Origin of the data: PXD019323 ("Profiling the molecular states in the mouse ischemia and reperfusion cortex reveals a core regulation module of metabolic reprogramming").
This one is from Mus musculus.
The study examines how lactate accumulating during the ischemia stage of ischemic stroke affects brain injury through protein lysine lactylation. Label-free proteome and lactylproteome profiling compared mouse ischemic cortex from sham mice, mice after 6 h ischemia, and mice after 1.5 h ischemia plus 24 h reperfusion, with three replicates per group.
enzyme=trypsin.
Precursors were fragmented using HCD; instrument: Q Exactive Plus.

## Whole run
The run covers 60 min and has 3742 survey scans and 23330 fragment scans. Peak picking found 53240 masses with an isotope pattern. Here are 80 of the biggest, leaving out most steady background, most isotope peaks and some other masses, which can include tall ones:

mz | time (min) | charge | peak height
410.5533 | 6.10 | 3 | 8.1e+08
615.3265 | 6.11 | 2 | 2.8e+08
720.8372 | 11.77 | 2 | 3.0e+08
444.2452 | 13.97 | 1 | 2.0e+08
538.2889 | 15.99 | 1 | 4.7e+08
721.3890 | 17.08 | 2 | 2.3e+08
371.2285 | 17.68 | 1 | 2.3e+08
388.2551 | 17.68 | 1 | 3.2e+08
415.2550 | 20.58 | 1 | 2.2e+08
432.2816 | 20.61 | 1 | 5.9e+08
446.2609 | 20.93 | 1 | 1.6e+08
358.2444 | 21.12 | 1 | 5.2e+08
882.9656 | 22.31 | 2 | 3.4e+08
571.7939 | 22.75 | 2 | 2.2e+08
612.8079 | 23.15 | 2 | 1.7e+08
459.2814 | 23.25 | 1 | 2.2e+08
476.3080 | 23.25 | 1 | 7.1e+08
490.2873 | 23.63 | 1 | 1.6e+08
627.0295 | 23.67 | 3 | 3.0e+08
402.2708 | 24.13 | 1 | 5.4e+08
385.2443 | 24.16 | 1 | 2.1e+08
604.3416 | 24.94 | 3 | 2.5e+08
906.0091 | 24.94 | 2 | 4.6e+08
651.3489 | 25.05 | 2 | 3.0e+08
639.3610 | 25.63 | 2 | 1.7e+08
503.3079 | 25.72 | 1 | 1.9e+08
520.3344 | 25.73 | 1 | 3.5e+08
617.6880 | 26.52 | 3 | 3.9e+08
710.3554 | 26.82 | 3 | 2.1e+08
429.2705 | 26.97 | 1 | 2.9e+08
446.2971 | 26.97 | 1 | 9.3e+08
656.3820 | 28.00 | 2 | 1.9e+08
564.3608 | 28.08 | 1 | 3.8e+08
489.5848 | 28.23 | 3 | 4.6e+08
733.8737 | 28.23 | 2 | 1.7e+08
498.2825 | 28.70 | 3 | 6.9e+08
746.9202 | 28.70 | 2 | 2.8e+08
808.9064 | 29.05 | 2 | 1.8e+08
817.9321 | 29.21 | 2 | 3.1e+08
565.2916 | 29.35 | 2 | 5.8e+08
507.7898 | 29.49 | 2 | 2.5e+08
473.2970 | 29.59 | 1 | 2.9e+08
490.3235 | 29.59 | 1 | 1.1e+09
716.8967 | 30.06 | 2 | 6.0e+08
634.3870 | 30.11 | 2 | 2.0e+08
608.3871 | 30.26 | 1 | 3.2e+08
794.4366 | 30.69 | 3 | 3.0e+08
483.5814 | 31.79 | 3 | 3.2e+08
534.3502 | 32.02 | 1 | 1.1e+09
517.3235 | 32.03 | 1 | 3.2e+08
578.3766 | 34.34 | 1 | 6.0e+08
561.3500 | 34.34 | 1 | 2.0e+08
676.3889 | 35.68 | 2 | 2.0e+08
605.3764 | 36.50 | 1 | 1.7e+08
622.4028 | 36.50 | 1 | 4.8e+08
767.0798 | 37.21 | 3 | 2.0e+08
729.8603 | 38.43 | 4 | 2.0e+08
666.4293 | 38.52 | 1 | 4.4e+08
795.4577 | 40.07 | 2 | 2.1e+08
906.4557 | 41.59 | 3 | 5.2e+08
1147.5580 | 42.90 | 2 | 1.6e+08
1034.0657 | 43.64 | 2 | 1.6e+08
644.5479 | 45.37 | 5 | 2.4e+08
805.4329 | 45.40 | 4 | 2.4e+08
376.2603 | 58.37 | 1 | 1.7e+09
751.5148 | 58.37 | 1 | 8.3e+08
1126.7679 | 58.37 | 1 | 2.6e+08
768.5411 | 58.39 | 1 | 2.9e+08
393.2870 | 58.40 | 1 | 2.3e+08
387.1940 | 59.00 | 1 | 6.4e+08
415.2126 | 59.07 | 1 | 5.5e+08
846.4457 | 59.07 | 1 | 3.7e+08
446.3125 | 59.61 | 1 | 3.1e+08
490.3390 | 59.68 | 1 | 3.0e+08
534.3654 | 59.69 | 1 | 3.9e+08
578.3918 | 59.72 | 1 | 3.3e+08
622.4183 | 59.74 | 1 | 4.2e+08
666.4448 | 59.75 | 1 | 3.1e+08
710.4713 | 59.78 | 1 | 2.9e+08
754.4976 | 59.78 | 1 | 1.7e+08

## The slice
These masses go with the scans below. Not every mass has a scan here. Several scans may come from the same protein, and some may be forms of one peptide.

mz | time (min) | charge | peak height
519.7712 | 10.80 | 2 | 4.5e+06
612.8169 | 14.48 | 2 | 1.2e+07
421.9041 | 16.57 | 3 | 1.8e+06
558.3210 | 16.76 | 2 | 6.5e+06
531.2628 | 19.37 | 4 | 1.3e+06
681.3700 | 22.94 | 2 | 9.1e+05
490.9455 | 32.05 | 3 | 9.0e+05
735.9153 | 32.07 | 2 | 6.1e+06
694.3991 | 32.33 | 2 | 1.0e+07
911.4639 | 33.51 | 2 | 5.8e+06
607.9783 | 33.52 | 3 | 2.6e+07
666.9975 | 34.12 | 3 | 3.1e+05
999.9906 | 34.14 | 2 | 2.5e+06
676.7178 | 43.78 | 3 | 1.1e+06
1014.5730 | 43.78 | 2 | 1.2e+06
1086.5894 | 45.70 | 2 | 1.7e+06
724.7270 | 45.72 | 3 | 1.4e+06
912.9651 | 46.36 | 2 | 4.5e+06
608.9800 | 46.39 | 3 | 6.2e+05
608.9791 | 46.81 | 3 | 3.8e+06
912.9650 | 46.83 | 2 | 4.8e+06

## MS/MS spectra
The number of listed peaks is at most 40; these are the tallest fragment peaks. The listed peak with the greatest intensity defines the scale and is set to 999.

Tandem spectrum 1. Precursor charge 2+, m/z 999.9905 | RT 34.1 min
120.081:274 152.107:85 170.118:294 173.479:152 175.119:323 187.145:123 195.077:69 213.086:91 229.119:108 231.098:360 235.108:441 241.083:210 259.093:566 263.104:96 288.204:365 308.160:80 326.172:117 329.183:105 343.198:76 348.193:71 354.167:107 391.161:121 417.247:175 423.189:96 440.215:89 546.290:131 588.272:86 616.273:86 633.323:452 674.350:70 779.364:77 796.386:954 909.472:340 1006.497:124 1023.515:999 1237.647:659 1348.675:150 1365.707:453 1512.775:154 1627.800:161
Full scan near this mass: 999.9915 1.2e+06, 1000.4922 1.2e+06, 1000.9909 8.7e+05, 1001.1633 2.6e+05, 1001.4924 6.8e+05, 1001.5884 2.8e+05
Peak identities:
120.081,imm F
175.119,y(1)
229.119,int LD
231.098,a(2)
235.108,int DF-CO
241.083,b(2)-H2O
259.093,b(2)
263.104,int DF
288.204,y(2)
329.183,int K(hib)N
343.198,int QK(hib)
354.167,b(3)-H2O
391.161,int DFQ
417.247,y(3)
546.290,y(4)
633.323,y(5)
674.350,y(10)-H2O^2+
779.364,y(6)-NH3
796.386,y(6)
909.472,y(7)
1006.497,y(8)-NH3
1023.515,y(8)
1237.647,y(9)
1348.675,y(10)-NH3
1365.707,y(10)
1512.775,y(11)
1627.800,y(12)
Call: EELDFQK(hib)NIYSEELR - 0.90

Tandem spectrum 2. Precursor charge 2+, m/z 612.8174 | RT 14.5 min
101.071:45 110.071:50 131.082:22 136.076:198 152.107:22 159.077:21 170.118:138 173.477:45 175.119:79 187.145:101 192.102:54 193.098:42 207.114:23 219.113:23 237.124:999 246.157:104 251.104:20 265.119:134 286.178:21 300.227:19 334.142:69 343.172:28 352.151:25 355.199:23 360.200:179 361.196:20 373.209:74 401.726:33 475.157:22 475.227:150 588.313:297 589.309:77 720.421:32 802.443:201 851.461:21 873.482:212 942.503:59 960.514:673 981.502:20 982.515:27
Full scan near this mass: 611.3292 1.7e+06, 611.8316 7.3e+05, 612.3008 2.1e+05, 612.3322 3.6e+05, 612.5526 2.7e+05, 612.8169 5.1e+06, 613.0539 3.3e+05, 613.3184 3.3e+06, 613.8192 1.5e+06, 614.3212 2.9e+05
Peak identities:
131.082,int SA-CO
136.076,imm Y
159.077,int SA
175.119,y(1)
237.124,a(2)
246.157,y(2)
251.104,int YS
265.119,b(2)
286.178,int AK(hib)
334.142,b(3)-H2O
343.172,y(3)-NH3
352.151,b(3)
355.199,int SAK(hib)-H2O
360.200,y(3)
373.209,int SAK(hib)
401.726,y(6)^2+
475.227,y(4)
588.313,y(5)
802.443,y(6)
873.482,y(7)
942.503,y(8)-H2O
960.514,y(8)
Call: TYSAK(hib)LDNAR - 0.90

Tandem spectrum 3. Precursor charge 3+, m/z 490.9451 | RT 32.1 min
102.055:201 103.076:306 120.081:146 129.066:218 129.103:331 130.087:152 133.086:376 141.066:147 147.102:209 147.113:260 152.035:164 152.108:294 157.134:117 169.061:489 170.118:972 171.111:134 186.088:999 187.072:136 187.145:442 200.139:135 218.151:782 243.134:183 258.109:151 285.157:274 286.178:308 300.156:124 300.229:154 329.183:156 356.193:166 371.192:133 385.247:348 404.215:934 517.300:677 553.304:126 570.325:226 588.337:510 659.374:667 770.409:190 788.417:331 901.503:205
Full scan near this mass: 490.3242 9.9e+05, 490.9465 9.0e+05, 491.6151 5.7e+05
Peak identities:
102.055,imm E
129.103,y(1)-H2O
130.087,y(1)-NH3
147.113,y(1)
169.061,b(2)-NH3
186.088,b(2)
187.072,int GE
200.139,y(2)-H2O
218.151,y(2)
243.134,int LE
258.109,int GEA
285.157,b(3)
286.178,int AK(hib)
300.156,int LGE
329.183,y(3)-H2O
356.193,b(4)
371.192,int ALGE
385.247,int VAK(hib)
404.215,y(4)
517.300,y(5)
553.304,b(5)-NH3
570.325,b(5)
588.337,y(6)
659.374,y(7)
770.409,y(8)-H2O
788.417,y(8)
901.503,y(9)
Call: GQVAK(hib)LEAALGEAK - 0.90

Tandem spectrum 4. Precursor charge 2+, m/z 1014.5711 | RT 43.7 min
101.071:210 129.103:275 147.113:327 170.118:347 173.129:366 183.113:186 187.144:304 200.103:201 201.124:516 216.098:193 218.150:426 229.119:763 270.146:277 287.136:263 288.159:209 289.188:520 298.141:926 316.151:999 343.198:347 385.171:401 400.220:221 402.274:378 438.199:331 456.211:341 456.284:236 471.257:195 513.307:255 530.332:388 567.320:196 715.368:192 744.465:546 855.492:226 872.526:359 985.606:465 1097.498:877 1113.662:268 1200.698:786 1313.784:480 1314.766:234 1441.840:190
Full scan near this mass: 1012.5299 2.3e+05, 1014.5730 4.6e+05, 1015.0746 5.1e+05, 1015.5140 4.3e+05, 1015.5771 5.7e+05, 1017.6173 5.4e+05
Peak identities:
101.071,imm Q
129.103,y(1)-H2O
147.113,y(1)
200.103,int AQ
201.124,a(2)
216.098,int SQ
218.150,y(2)
229.119,b(2)
287.136,int SAQ
288.159,a(3)
289.188,y(3)
298.141,b(3)-H2O
316.151,b(3)
343.198,int QK(hib)
400.220,int LSAQ
402.274,y(4)
456.284,int LQK(hib)
471.257,int QK(hib)Q
513.307,y(5)-NH3
530.332,y(5)
715.368,b(7)
744.465,y(6)
855.492,y(7)-NH3
872.526,y(7)
985.606,y(8)
1113.662,y(9)
1200.698,y(10)
1313.784,y(11)
1441.840,y(12)
Call: IDSLSAQLSQLQK(hib)QLAAK - 0.90

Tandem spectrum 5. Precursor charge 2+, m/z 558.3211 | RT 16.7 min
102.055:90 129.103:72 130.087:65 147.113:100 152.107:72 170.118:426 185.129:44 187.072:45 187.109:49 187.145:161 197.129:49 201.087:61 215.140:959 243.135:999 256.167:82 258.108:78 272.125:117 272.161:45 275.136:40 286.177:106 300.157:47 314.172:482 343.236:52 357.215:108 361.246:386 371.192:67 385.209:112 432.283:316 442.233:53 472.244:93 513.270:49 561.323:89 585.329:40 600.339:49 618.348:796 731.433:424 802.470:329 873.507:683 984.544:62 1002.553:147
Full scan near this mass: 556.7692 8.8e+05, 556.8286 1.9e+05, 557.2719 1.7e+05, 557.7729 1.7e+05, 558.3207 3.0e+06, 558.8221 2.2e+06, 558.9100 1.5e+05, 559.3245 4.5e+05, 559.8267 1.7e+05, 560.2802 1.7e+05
Peak identities:
102.055,imm E
129.103,y(1)-H2O
130.087,y(1)-NH3
147.113,y(1)
185.129,int AL
187.072,int GE
201.087,int EA
215.140,a(2)
243.135,b(2)
256.167,int AAL
258.108,int GEA
272.125,int EAA
286.177,a(3)
300.157,int LGE
314.172,b(3)
343.236,y(2)-H2O
357.215,y(6)-H2O^2+
361.246,y(2)
371.192,int ALGE
385.209,b(4)
432.283,y(3)
472.244,int GEAK(hib)
561.323,y(4)
600.339,y(5)-H2O
618.348,y(5)
731.433,y(6)
802.470,y(7)
873.507,y(8)
984.544,y(9)-H2O
1002.553,y(9)
Call: LEAALGEAK(hib)K - 0.90

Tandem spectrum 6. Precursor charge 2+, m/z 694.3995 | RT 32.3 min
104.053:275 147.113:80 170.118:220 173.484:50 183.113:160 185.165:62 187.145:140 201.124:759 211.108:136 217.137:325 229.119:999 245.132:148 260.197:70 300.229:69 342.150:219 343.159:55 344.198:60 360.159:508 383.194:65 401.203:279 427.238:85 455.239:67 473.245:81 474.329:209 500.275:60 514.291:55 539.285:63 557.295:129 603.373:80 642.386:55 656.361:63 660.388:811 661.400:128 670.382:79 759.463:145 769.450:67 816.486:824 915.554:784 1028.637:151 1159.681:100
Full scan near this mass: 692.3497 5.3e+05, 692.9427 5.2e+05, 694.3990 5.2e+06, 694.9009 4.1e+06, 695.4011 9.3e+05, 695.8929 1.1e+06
Peak identities:
104.053,imm M
147.113,y(1)
201.124,a(2)
211.108,b(2)-H2O
217.137,int MI-CO
229.119,b(2)
245.132,int MI
260.197,y(2)
342.150,b(3)-H2O
343.159,int GVGE
344.198,int VMI
360.159,b(3)
383.194,int GEK(hib)-H2O
401.203,int GEK(hib)
455.239,b(4)-H2O
473.245,b(4)
474.329,y(3)
500.275,int VGEK(hib)
514.291,int GEK(hib)I
603.373,y(4)
642.386,y(5)-H2O
660.388,y(5)
759.463,y(6)
816.486,y(7)
915.554,y(8)
1028.637,y(9)
1159.681,y(10)
Call: EVMIVGVGEK(hib)IK - 0.90

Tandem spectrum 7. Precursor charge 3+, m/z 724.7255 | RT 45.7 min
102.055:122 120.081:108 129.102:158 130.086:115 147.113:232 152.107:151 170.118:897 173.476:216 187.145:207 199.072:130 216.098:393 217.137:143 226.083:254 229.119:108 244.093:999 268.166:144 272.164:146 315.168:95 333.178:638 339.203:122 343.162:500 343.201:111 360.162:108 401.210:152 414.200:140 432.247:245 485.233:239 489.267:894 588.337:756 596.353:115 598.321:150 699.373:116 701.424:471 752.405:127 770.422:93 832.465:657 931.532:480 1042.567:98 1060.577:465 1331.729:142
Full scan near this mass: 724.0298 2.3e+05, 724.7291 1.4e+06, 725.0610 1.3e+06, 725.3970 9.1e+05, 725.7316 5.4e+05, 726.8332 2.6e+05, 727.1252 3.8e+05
Peak identities:
102.055,imm E
129.102,y(1)-H2O
130.086,y(1)-NH3
147.113,y(1)
216.098,a(2)
226.083,b(2)-H2O
229.119,int EV
244.093,b(2)
272.164,int GK(hib)
315.168,a(3)
333.178,y(3)
343.162,b(3)
343.201,int AGK(hib)
360.162,int EVM
414.200,b(4)
432.247,y(4)
485.233,b(5)
489.267,y(5)
588.337,y(6)
598.321,b(6)
699.373,b(7)
701.424,y(7)
832.465,y(8)
931.532,y(9)
1042.567,y(10)-H2O
1060.577,y(10)
1331.729,y(12)
Call: NEVAALTAAGK(hib)EVMIVGVGEK - 0.90

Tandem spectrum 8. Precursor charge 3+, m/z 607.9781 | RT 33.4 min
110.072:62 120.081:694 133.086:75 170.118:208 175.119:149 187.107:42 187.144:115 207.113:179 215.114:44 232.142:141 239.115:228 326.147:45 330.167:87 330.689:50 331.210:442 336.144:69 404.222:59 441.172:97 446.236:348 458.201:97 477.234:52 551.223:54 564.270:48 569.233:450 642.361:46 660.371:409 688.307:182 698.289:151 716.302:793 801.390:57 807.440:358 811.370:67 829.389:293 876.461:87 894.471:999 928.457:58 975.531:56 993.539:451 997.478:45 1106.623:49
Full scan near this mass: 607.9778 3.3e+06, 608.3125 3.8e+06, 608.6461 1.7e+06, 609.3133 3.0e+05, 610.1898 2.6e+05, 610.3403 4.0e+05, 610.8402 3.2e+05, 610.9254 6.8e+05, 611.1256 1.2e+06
Peak identities:
110.072,imm H
120.081,imm F
175.119,y(1)
187.107,int VS
215.114,y(2)-NH3
232.142,y(2)
239.115,b(2)
326.147,b(3)
330.167,int K(hib)D
330.689,y(5)^2+
331.210,y(3)
404.222,y(6)^2+
441.172,b(4)
446.236,y(4)
477.234,int FK(hib)D
551.223,b(5)-H2O
564.270,int SFK(hib)D
569.233,b(5)
642.361,y(5)-H2O
660.371,y(5)
688.307,a(6)
698.289,b(6)-H2O
716.302,b(6)
801.390,a(7)
807.440,y(6)
811.370,b(7)-H2O
829.389,b(7)
876.461,y(7)-H2O
894.471,y(7)
928.457,b(8)
975.531,y(8)-H2O
993.539,y(8)
997.478,b(9)-H2O
1106.623,y(9)
Call: THSDQFLVSFK(hib)DVGR - 0.90

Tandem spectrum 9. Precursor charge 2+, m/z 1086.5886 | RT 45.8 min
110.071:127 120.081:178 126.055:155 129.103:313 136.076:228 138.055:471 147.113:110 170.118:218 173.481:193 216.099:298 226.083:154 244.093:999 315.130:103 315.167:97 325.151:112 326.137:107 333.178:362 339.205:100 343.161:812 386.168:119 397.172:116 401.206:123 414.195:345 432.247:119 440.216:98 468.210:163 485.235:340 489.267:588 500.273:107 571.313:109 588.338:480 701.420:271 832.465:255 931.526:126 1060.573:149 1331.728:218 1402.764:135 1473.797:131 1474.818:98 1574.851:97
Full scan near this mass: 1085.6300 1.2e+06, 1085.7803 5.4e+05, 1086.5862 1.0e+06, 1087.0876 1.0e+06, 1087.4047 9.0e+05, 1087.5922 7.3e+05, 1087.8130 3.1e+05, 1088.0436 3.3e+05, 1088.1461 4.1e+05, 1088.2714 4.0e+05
Same neutral mass as scan 7, in a different charge state and at about the same time. The peaks in common include scan 7's y(4), y(5), y(6), y(7), y(8), y(9), y(10) and y(12).
Peak identities:
129.103,y(1)-H2O
147.113,y(1)
216.099,a(2)
226.083,b(2)-H2O
244.093,b(2)
315.167,a(3)
325.151,b(3)-H2O
326.137,b(3)-NH3
333.178,y(3)
343.161,b(3)
397.172,b(4)-NH3
401.206,int GK(hib)E
414.195,b(4)
432.247,y(4)
468.210,b(5)-NH3
485.235,b(5)
489.267,y(5)
500.273,int GK(hib)EV
571.313,y(6)-NH3
588.338,y(6)
701.420,y(7)
832.465,y(8)
931.526,y(9)
1060.573,y(10)
1331.728,y(12)
1402.764,y(13)
1473.797,y(14)
1574.851,y(15)
Call: NEVAALTAAGK(hib)EVMIVGVGEK - 0.90

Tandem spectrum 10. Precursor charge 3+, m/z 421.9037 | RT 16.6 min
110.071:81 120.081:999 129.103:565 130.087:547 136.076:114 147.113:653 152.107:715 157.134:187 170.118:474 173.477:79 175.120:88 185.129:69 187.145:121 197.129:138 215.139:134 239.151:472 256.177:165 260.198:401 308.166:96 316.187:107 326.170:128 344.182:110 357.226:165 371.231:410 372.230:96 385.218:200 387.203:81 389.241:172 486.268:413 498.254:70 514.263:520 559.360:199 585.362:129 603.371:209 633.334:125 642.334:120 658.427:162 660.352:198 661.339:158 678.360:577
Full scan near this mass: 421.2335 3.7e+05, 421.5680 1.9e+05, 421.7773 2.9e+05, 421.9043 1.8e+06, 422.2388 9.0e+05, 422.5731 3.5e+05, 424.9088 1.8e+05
Peak identities:
120.081,b(2)-NH3^2+
129.103,y(1)-H2O
130.087,y(1)-NH3
147.113,y(1)
239.151,b(2)-NH3
256.177,b(2)
260.198,y(2)
316.187,int K(hib)E-CO
326.170,int K(hib)E-H2O
344.182,int K(hib)E
357.226,a(3)
371.231,y(3)-H2O
385.218,b(3)
389.241,y(3)
486.268,a(4)
514.263,b(4)
585.362,y(4)-H2O
603.371,y(4)
633.334,a(5)
661.339,b(5)
Call: VREEFK(hib)ELK - 0.90

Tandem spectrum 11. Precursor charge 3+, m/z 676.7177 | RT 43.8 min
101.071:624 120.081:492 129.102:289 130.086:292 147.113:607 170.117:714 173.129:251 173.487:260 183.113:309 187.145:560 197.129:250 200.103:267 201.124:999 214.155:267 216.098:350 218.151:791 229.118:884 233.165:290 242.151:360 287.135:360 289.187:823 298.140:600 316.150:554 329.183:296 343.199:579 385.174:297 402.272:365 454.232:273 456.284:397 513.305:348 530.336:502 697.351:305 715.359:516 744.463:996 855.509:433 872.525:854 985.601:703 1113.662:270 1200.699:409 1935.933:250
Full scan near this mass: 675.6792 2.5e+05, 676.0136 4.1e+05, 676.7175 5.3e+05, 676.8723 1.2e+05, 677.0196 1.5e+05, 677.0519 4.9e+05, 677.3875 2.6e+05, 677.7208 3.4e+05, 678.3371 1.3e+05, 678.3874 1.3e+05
Same neutral mass as scan 4, in a different charge state and at about the same time. Recurring here: that scan's y(3), y(4), y(5), y(6), y(7), y(8), y(9) and y(10).
Peak identities:
101.071,imm Q
129.102,y(1)-H2O
130.086,y(1)-NH3
147.113,y(1)
200.103,int AQ
201.124,a(2)
214.155,int QL-CO
216.098,int SQ
218.151,y(2)
229.118,b(2)
242.151,int QL
287.135,int SAQ
289.187,y(3)
298.140,b(3)-H2O
316.150,b(3)
329.183,int QLS
343.199,int QK(hib)
402.272,y(4)
456.284,int LQK(hib)
513.305,y(5)-NH3
530.336,y(5)
697.351,b(7)-H2O
715.359,b(7)
744.463,y(6)
872.525,y(7)
985.601,y(8)
1113.662,y(9)
1200.699,y(10)
Call: IDSLSAQLSQLQK(hib)QLAAK - 0.90

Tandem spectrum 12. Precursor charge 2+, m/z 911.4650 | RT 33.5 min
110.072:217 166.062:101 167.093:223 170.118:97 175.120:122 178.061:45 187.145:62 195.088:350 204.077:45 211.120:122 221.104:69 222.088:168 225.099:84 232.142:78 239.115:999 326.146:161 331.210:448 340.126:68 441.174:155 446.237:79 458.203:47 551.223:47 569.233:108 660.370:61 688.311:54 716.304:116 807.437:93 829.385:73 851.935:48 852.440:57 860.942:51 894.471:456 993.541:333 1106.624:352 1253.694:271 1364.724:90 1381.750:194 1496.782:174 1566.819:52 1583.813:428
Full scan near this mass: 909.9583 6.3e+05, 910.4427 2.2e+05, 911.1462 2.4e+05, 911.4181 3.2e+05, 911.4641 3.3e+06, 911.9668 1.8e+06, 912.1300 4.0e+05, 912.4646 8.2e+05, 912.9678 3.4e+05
Same neutral mass as scan 8, in a different charge state and at about the same time. The peaks in common include that scan's y(2), y(3), y(4), y(5), y(6), y(7), y(8) and y(9).
Peak identities:
110.072,imm H
175.120,y(1)
211.120,a(2)
221.104,b(2)-H2O
225.099,int HS
232.142,y(2)
239.115,b(2)
326.146,b(3)
331.210,y(3)
340.126,int HSD
441.174,b(4)
446.237,y(4)
551.223,b(5)-H2O
569.233,b(5)
660.370,y(5)
688.311,a(6)
716.304,b(6)
807.437,y(6)
829.385,b(7)
851.935,y(14)-H2O^2+
852.440,y(14)-H2O^2+ M+1
860.942,y(14)^2+
894.471,y(7)
993.541,y(8)
1106.624,y(9)
1253.694,y(10)
1364.724,y(11)-NH3
1381.750,y(11)
1496.782,y(12)
1583.813,y(13)
Call: THSDQFLVSFK(hib)DVGR - 0.90

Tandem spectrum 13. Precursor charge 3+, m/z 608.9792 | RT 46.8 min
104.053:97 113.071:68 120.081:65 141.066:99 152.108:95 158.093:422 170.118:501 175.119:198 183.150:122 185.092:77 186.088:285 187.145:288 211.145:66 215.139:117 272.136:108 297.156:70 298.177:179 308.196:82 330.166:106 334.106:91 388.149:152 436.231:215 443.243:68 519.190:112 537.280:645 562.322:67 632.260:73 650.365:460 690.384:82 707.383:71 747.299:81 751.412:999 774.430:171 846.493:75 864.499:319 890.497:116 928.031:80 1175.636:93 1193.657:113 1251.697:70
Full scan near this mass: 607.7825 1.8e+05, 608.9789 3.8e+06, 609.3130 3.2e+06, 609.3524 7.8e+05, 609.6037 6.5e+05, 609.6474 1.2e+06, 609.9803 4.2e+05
Peak identities:
104.053,imm M
120.081,imm F
158.093,a(2)
175.119,y(1)
186.088,b(2)
187.145,int LT-CO
215.139,int LT
272.136,y(2)-NH3
330.166,int DK(hib)
334.106,int SDM
388.149,b(4)
436.231,y(3)
519.190,b(5)
537.280,y(4)
650.365,y(5)
747.299,b(7)
751.412,y(6)
846.493,y(7)-H2O
864.499,y(7)
1175.636,y(9)-H2O
1193.657,y(9)
Call: NASDMIDK(hib)LTLTFNR - 0.90

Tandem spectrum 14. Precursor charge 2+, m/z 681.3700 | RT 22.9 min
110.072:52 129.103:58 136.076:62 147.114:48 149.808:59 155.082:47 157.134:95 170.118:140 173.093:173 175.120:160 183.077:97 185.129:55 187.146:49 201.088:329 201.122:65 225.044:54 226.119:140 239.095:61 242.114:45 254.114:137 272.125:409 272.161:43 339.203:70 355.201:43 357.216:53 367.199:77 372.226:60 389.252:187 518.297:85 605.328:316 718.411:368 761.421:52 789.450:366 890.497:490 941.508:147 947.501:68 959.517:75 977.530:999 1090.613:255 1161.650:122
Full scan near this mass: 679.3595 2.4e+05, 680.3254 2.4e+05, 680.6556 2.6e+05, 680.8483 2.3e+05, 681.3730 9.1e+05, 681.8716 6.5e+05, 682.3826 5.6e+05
Peak identities:
157.134,int AL-CO
173.093,a(2)
175.120,y(1)
183.077,b(2)-H2O
185.129,int AL
201.088,b(2)
254.114,b(3)-H2O
272.125,b(3)
272.161,int ALS
367.199,b(4)-H2O
372.226,y(2)-NH3
389.252,y(2)
518.297,y(3)
605.328,y(4)
718.411,y(5)
789.450,y(6)
890.497,y(7)
959.517,y(8)-H2O
977.530,y(8)
1090.613,y(9)
1161.650,y(10)
Call: EAALSTALSEK(hib)R - 0.90

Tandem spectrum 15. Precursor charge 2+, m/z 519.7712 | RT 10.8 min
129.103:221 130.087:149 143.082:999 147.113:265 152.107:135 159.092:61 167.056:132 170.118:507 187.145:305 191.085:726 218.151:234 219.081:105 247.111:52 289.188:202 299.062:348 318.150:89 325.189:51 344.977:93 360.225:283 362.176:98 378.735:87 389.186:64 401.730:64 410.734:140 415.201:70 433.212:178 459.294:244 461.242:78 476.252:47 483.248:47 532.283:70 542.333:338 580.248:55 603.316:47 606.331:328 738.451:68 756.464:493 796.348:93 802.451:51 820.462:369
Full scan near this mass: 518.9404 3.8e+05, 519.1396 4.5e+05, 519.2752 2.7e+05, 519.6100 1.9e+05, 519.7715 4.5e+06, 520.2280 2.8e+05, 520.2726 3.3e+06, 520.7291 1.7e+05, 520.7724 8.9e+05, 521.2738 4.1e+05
Peak identities:
129.103,y(1)-H2O
130.087,y(1)-NH3
143.082,int AA
147.113,y(1)
191.085,a(2)
218.151,y(2)
219.081,b(2)
247.111,int M(ox)V
289.188,y(3)
318.150,int M(ox)VA
360.225,y(4)
362.176,int K(hib)M(ox)
378.735,y(7)-CH4SO^2+
389.186,int M(ox)VAA
410.734,y(7)^2+
415.201,b(3)-H2O
433.212,b(3)
459.294,y(5)
461.242,int K(hib)M(ox)V
476.252,y(8)^2+
532.283,int K(hib)M(ox)VA
542.333,y(6)-CH4SO
580.248,b(4)
606.331,y(6)
756.464,y(7)-CH4SO
820.462,y(7)
Call: SMK(hib)M(ox)VAAAK - 0.90

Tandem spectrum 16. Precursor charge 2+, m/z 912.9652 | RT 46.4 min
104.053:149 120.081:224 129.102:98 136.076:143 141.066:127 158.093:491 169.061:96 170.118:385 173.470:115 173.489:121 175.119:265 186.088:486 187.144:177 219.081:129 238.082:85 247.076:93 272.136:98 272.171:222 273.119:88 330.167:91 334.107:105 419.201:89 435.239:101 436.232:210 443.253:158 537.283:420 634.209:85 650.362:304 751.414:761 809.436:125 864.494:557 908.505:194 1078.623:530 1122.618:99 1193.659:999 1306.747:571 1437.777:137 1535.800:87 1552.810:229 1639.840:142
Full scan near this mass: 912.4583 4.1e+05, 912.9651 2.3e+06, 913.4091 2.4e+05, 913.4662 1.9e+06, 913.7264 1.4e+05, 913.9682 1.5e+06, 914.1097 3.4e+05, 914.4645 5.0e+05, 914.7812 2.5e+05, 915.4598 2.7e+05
The same neutral mass as scan 13, at another charge and at about the same time. The peaks in common include scan 13's b(2), y(1), y(3), y(4), y(5), y(6), y(7) and y(9).
Peak identities:
104.053,imm M
120.081,imm F
158.093,a(2)
169.061,b(2)-NH3
175.119,y(1)
186.088,b(2)
219.081,int DM-CO
247.076,int DM
272.136,y(2)-NH3
273.119,b(3)
330.167,int DK(hib)
334.107,int SDM
419.201,y(3)-NH3
436.232,y(3)
443.253,int IDK(hib)
537.283,y(4)
650.362,y(5)
751.414,y(6)
864.494,y(7)
1078.623,y(8)
1193.659,y(9)
1306.747,y(10)
1437.777,y(11)
1535.800,y(12)-NH3
1552.810,y(12)
1639.840,y(13)
Call: NASDMIDK(hib)LTLTFNR - 0.90

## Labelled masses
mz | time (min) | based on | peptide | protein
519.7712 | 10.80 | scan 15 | SMK(hib)M(ox)VAAAK | Atp5f1c
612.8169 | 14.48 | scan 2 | TYSAK(hib)LDNAR | Lmna
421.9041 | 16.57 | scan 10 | VREEFK(hib)ELK | Lmna
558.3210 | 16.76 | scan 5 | LEAALGEAK(hib)K | Lmna
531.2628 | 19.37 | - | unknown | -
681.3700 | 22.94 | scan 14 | EAALSTALSEK(hib)R | Lmna
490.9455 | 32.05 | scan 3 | GQVAK(hib)LEAALGEAK | Lmna
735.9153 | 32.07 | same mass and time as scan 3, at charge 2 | GQVAK(hib)LEAALGEAK | Lmna
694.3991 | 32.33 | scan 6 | EVMIVGVGEK(hib)IK | Atp5f1c
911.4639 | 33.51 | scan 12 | THSDQFLVSFK(hib)DVGR | Atp5f1c
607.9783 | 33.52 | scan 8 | THSDQFLVSFK(hib)DVGR | Atp5f1c
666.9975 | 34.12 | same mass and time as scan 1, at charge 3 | EELDFQK(hib)NIYSEELR | Lmna
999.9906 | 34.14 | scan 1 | EELDFQK(hib)NIYSEELR | Lmna
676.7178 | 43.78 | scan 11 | IDSLSAQLSQLQK(hib)QLAAK | Lmna
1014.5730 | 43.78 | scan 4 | IDSLSAQLSQLQK(hib)QLAAK | Lmna
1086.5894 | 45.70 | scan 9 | NEVAALTAAGK(hib)EVMIVGVGEK | Atp5f1c
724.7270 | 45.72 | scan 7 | NEVAALTAAGK(hib)EVMIVGVGEK | Atp5f1c
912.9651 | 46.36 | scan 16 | NASDMIDK(hib)LTLTFNR | Atp5f1c
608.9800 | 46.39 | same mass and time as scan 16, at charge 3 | NASDMIDK(hib)LTLTFNR | Atp5f1c
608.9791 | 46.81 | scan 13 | NASDMIDK(hib)LTLTFNR | Atp5f1c
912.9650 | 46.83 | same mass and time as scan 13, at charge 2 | NASDMIDK(hib)LTLTFNR | Atp5f1c

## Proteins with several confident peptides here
- Scans 1, 2, 3, 4, 5, 10, 11 and 14: 7 peptides of Prelamin-A/C (Lmna, P48678). These scans cover residues 109-117, 145-156, 167-181, 202-216, 266-275 and 299-316 of its 665 residues.
- Scans 6, 7, 8, 9, 12, 13, 15 and 16: 5 peptides of ATP synthase F(1) complex subunit gamma, mitochondrial (Atp5f1c, Q91VR2). These scans cover residues 47-55, 116-138, 144-158 and 263-277 of its 298 residues.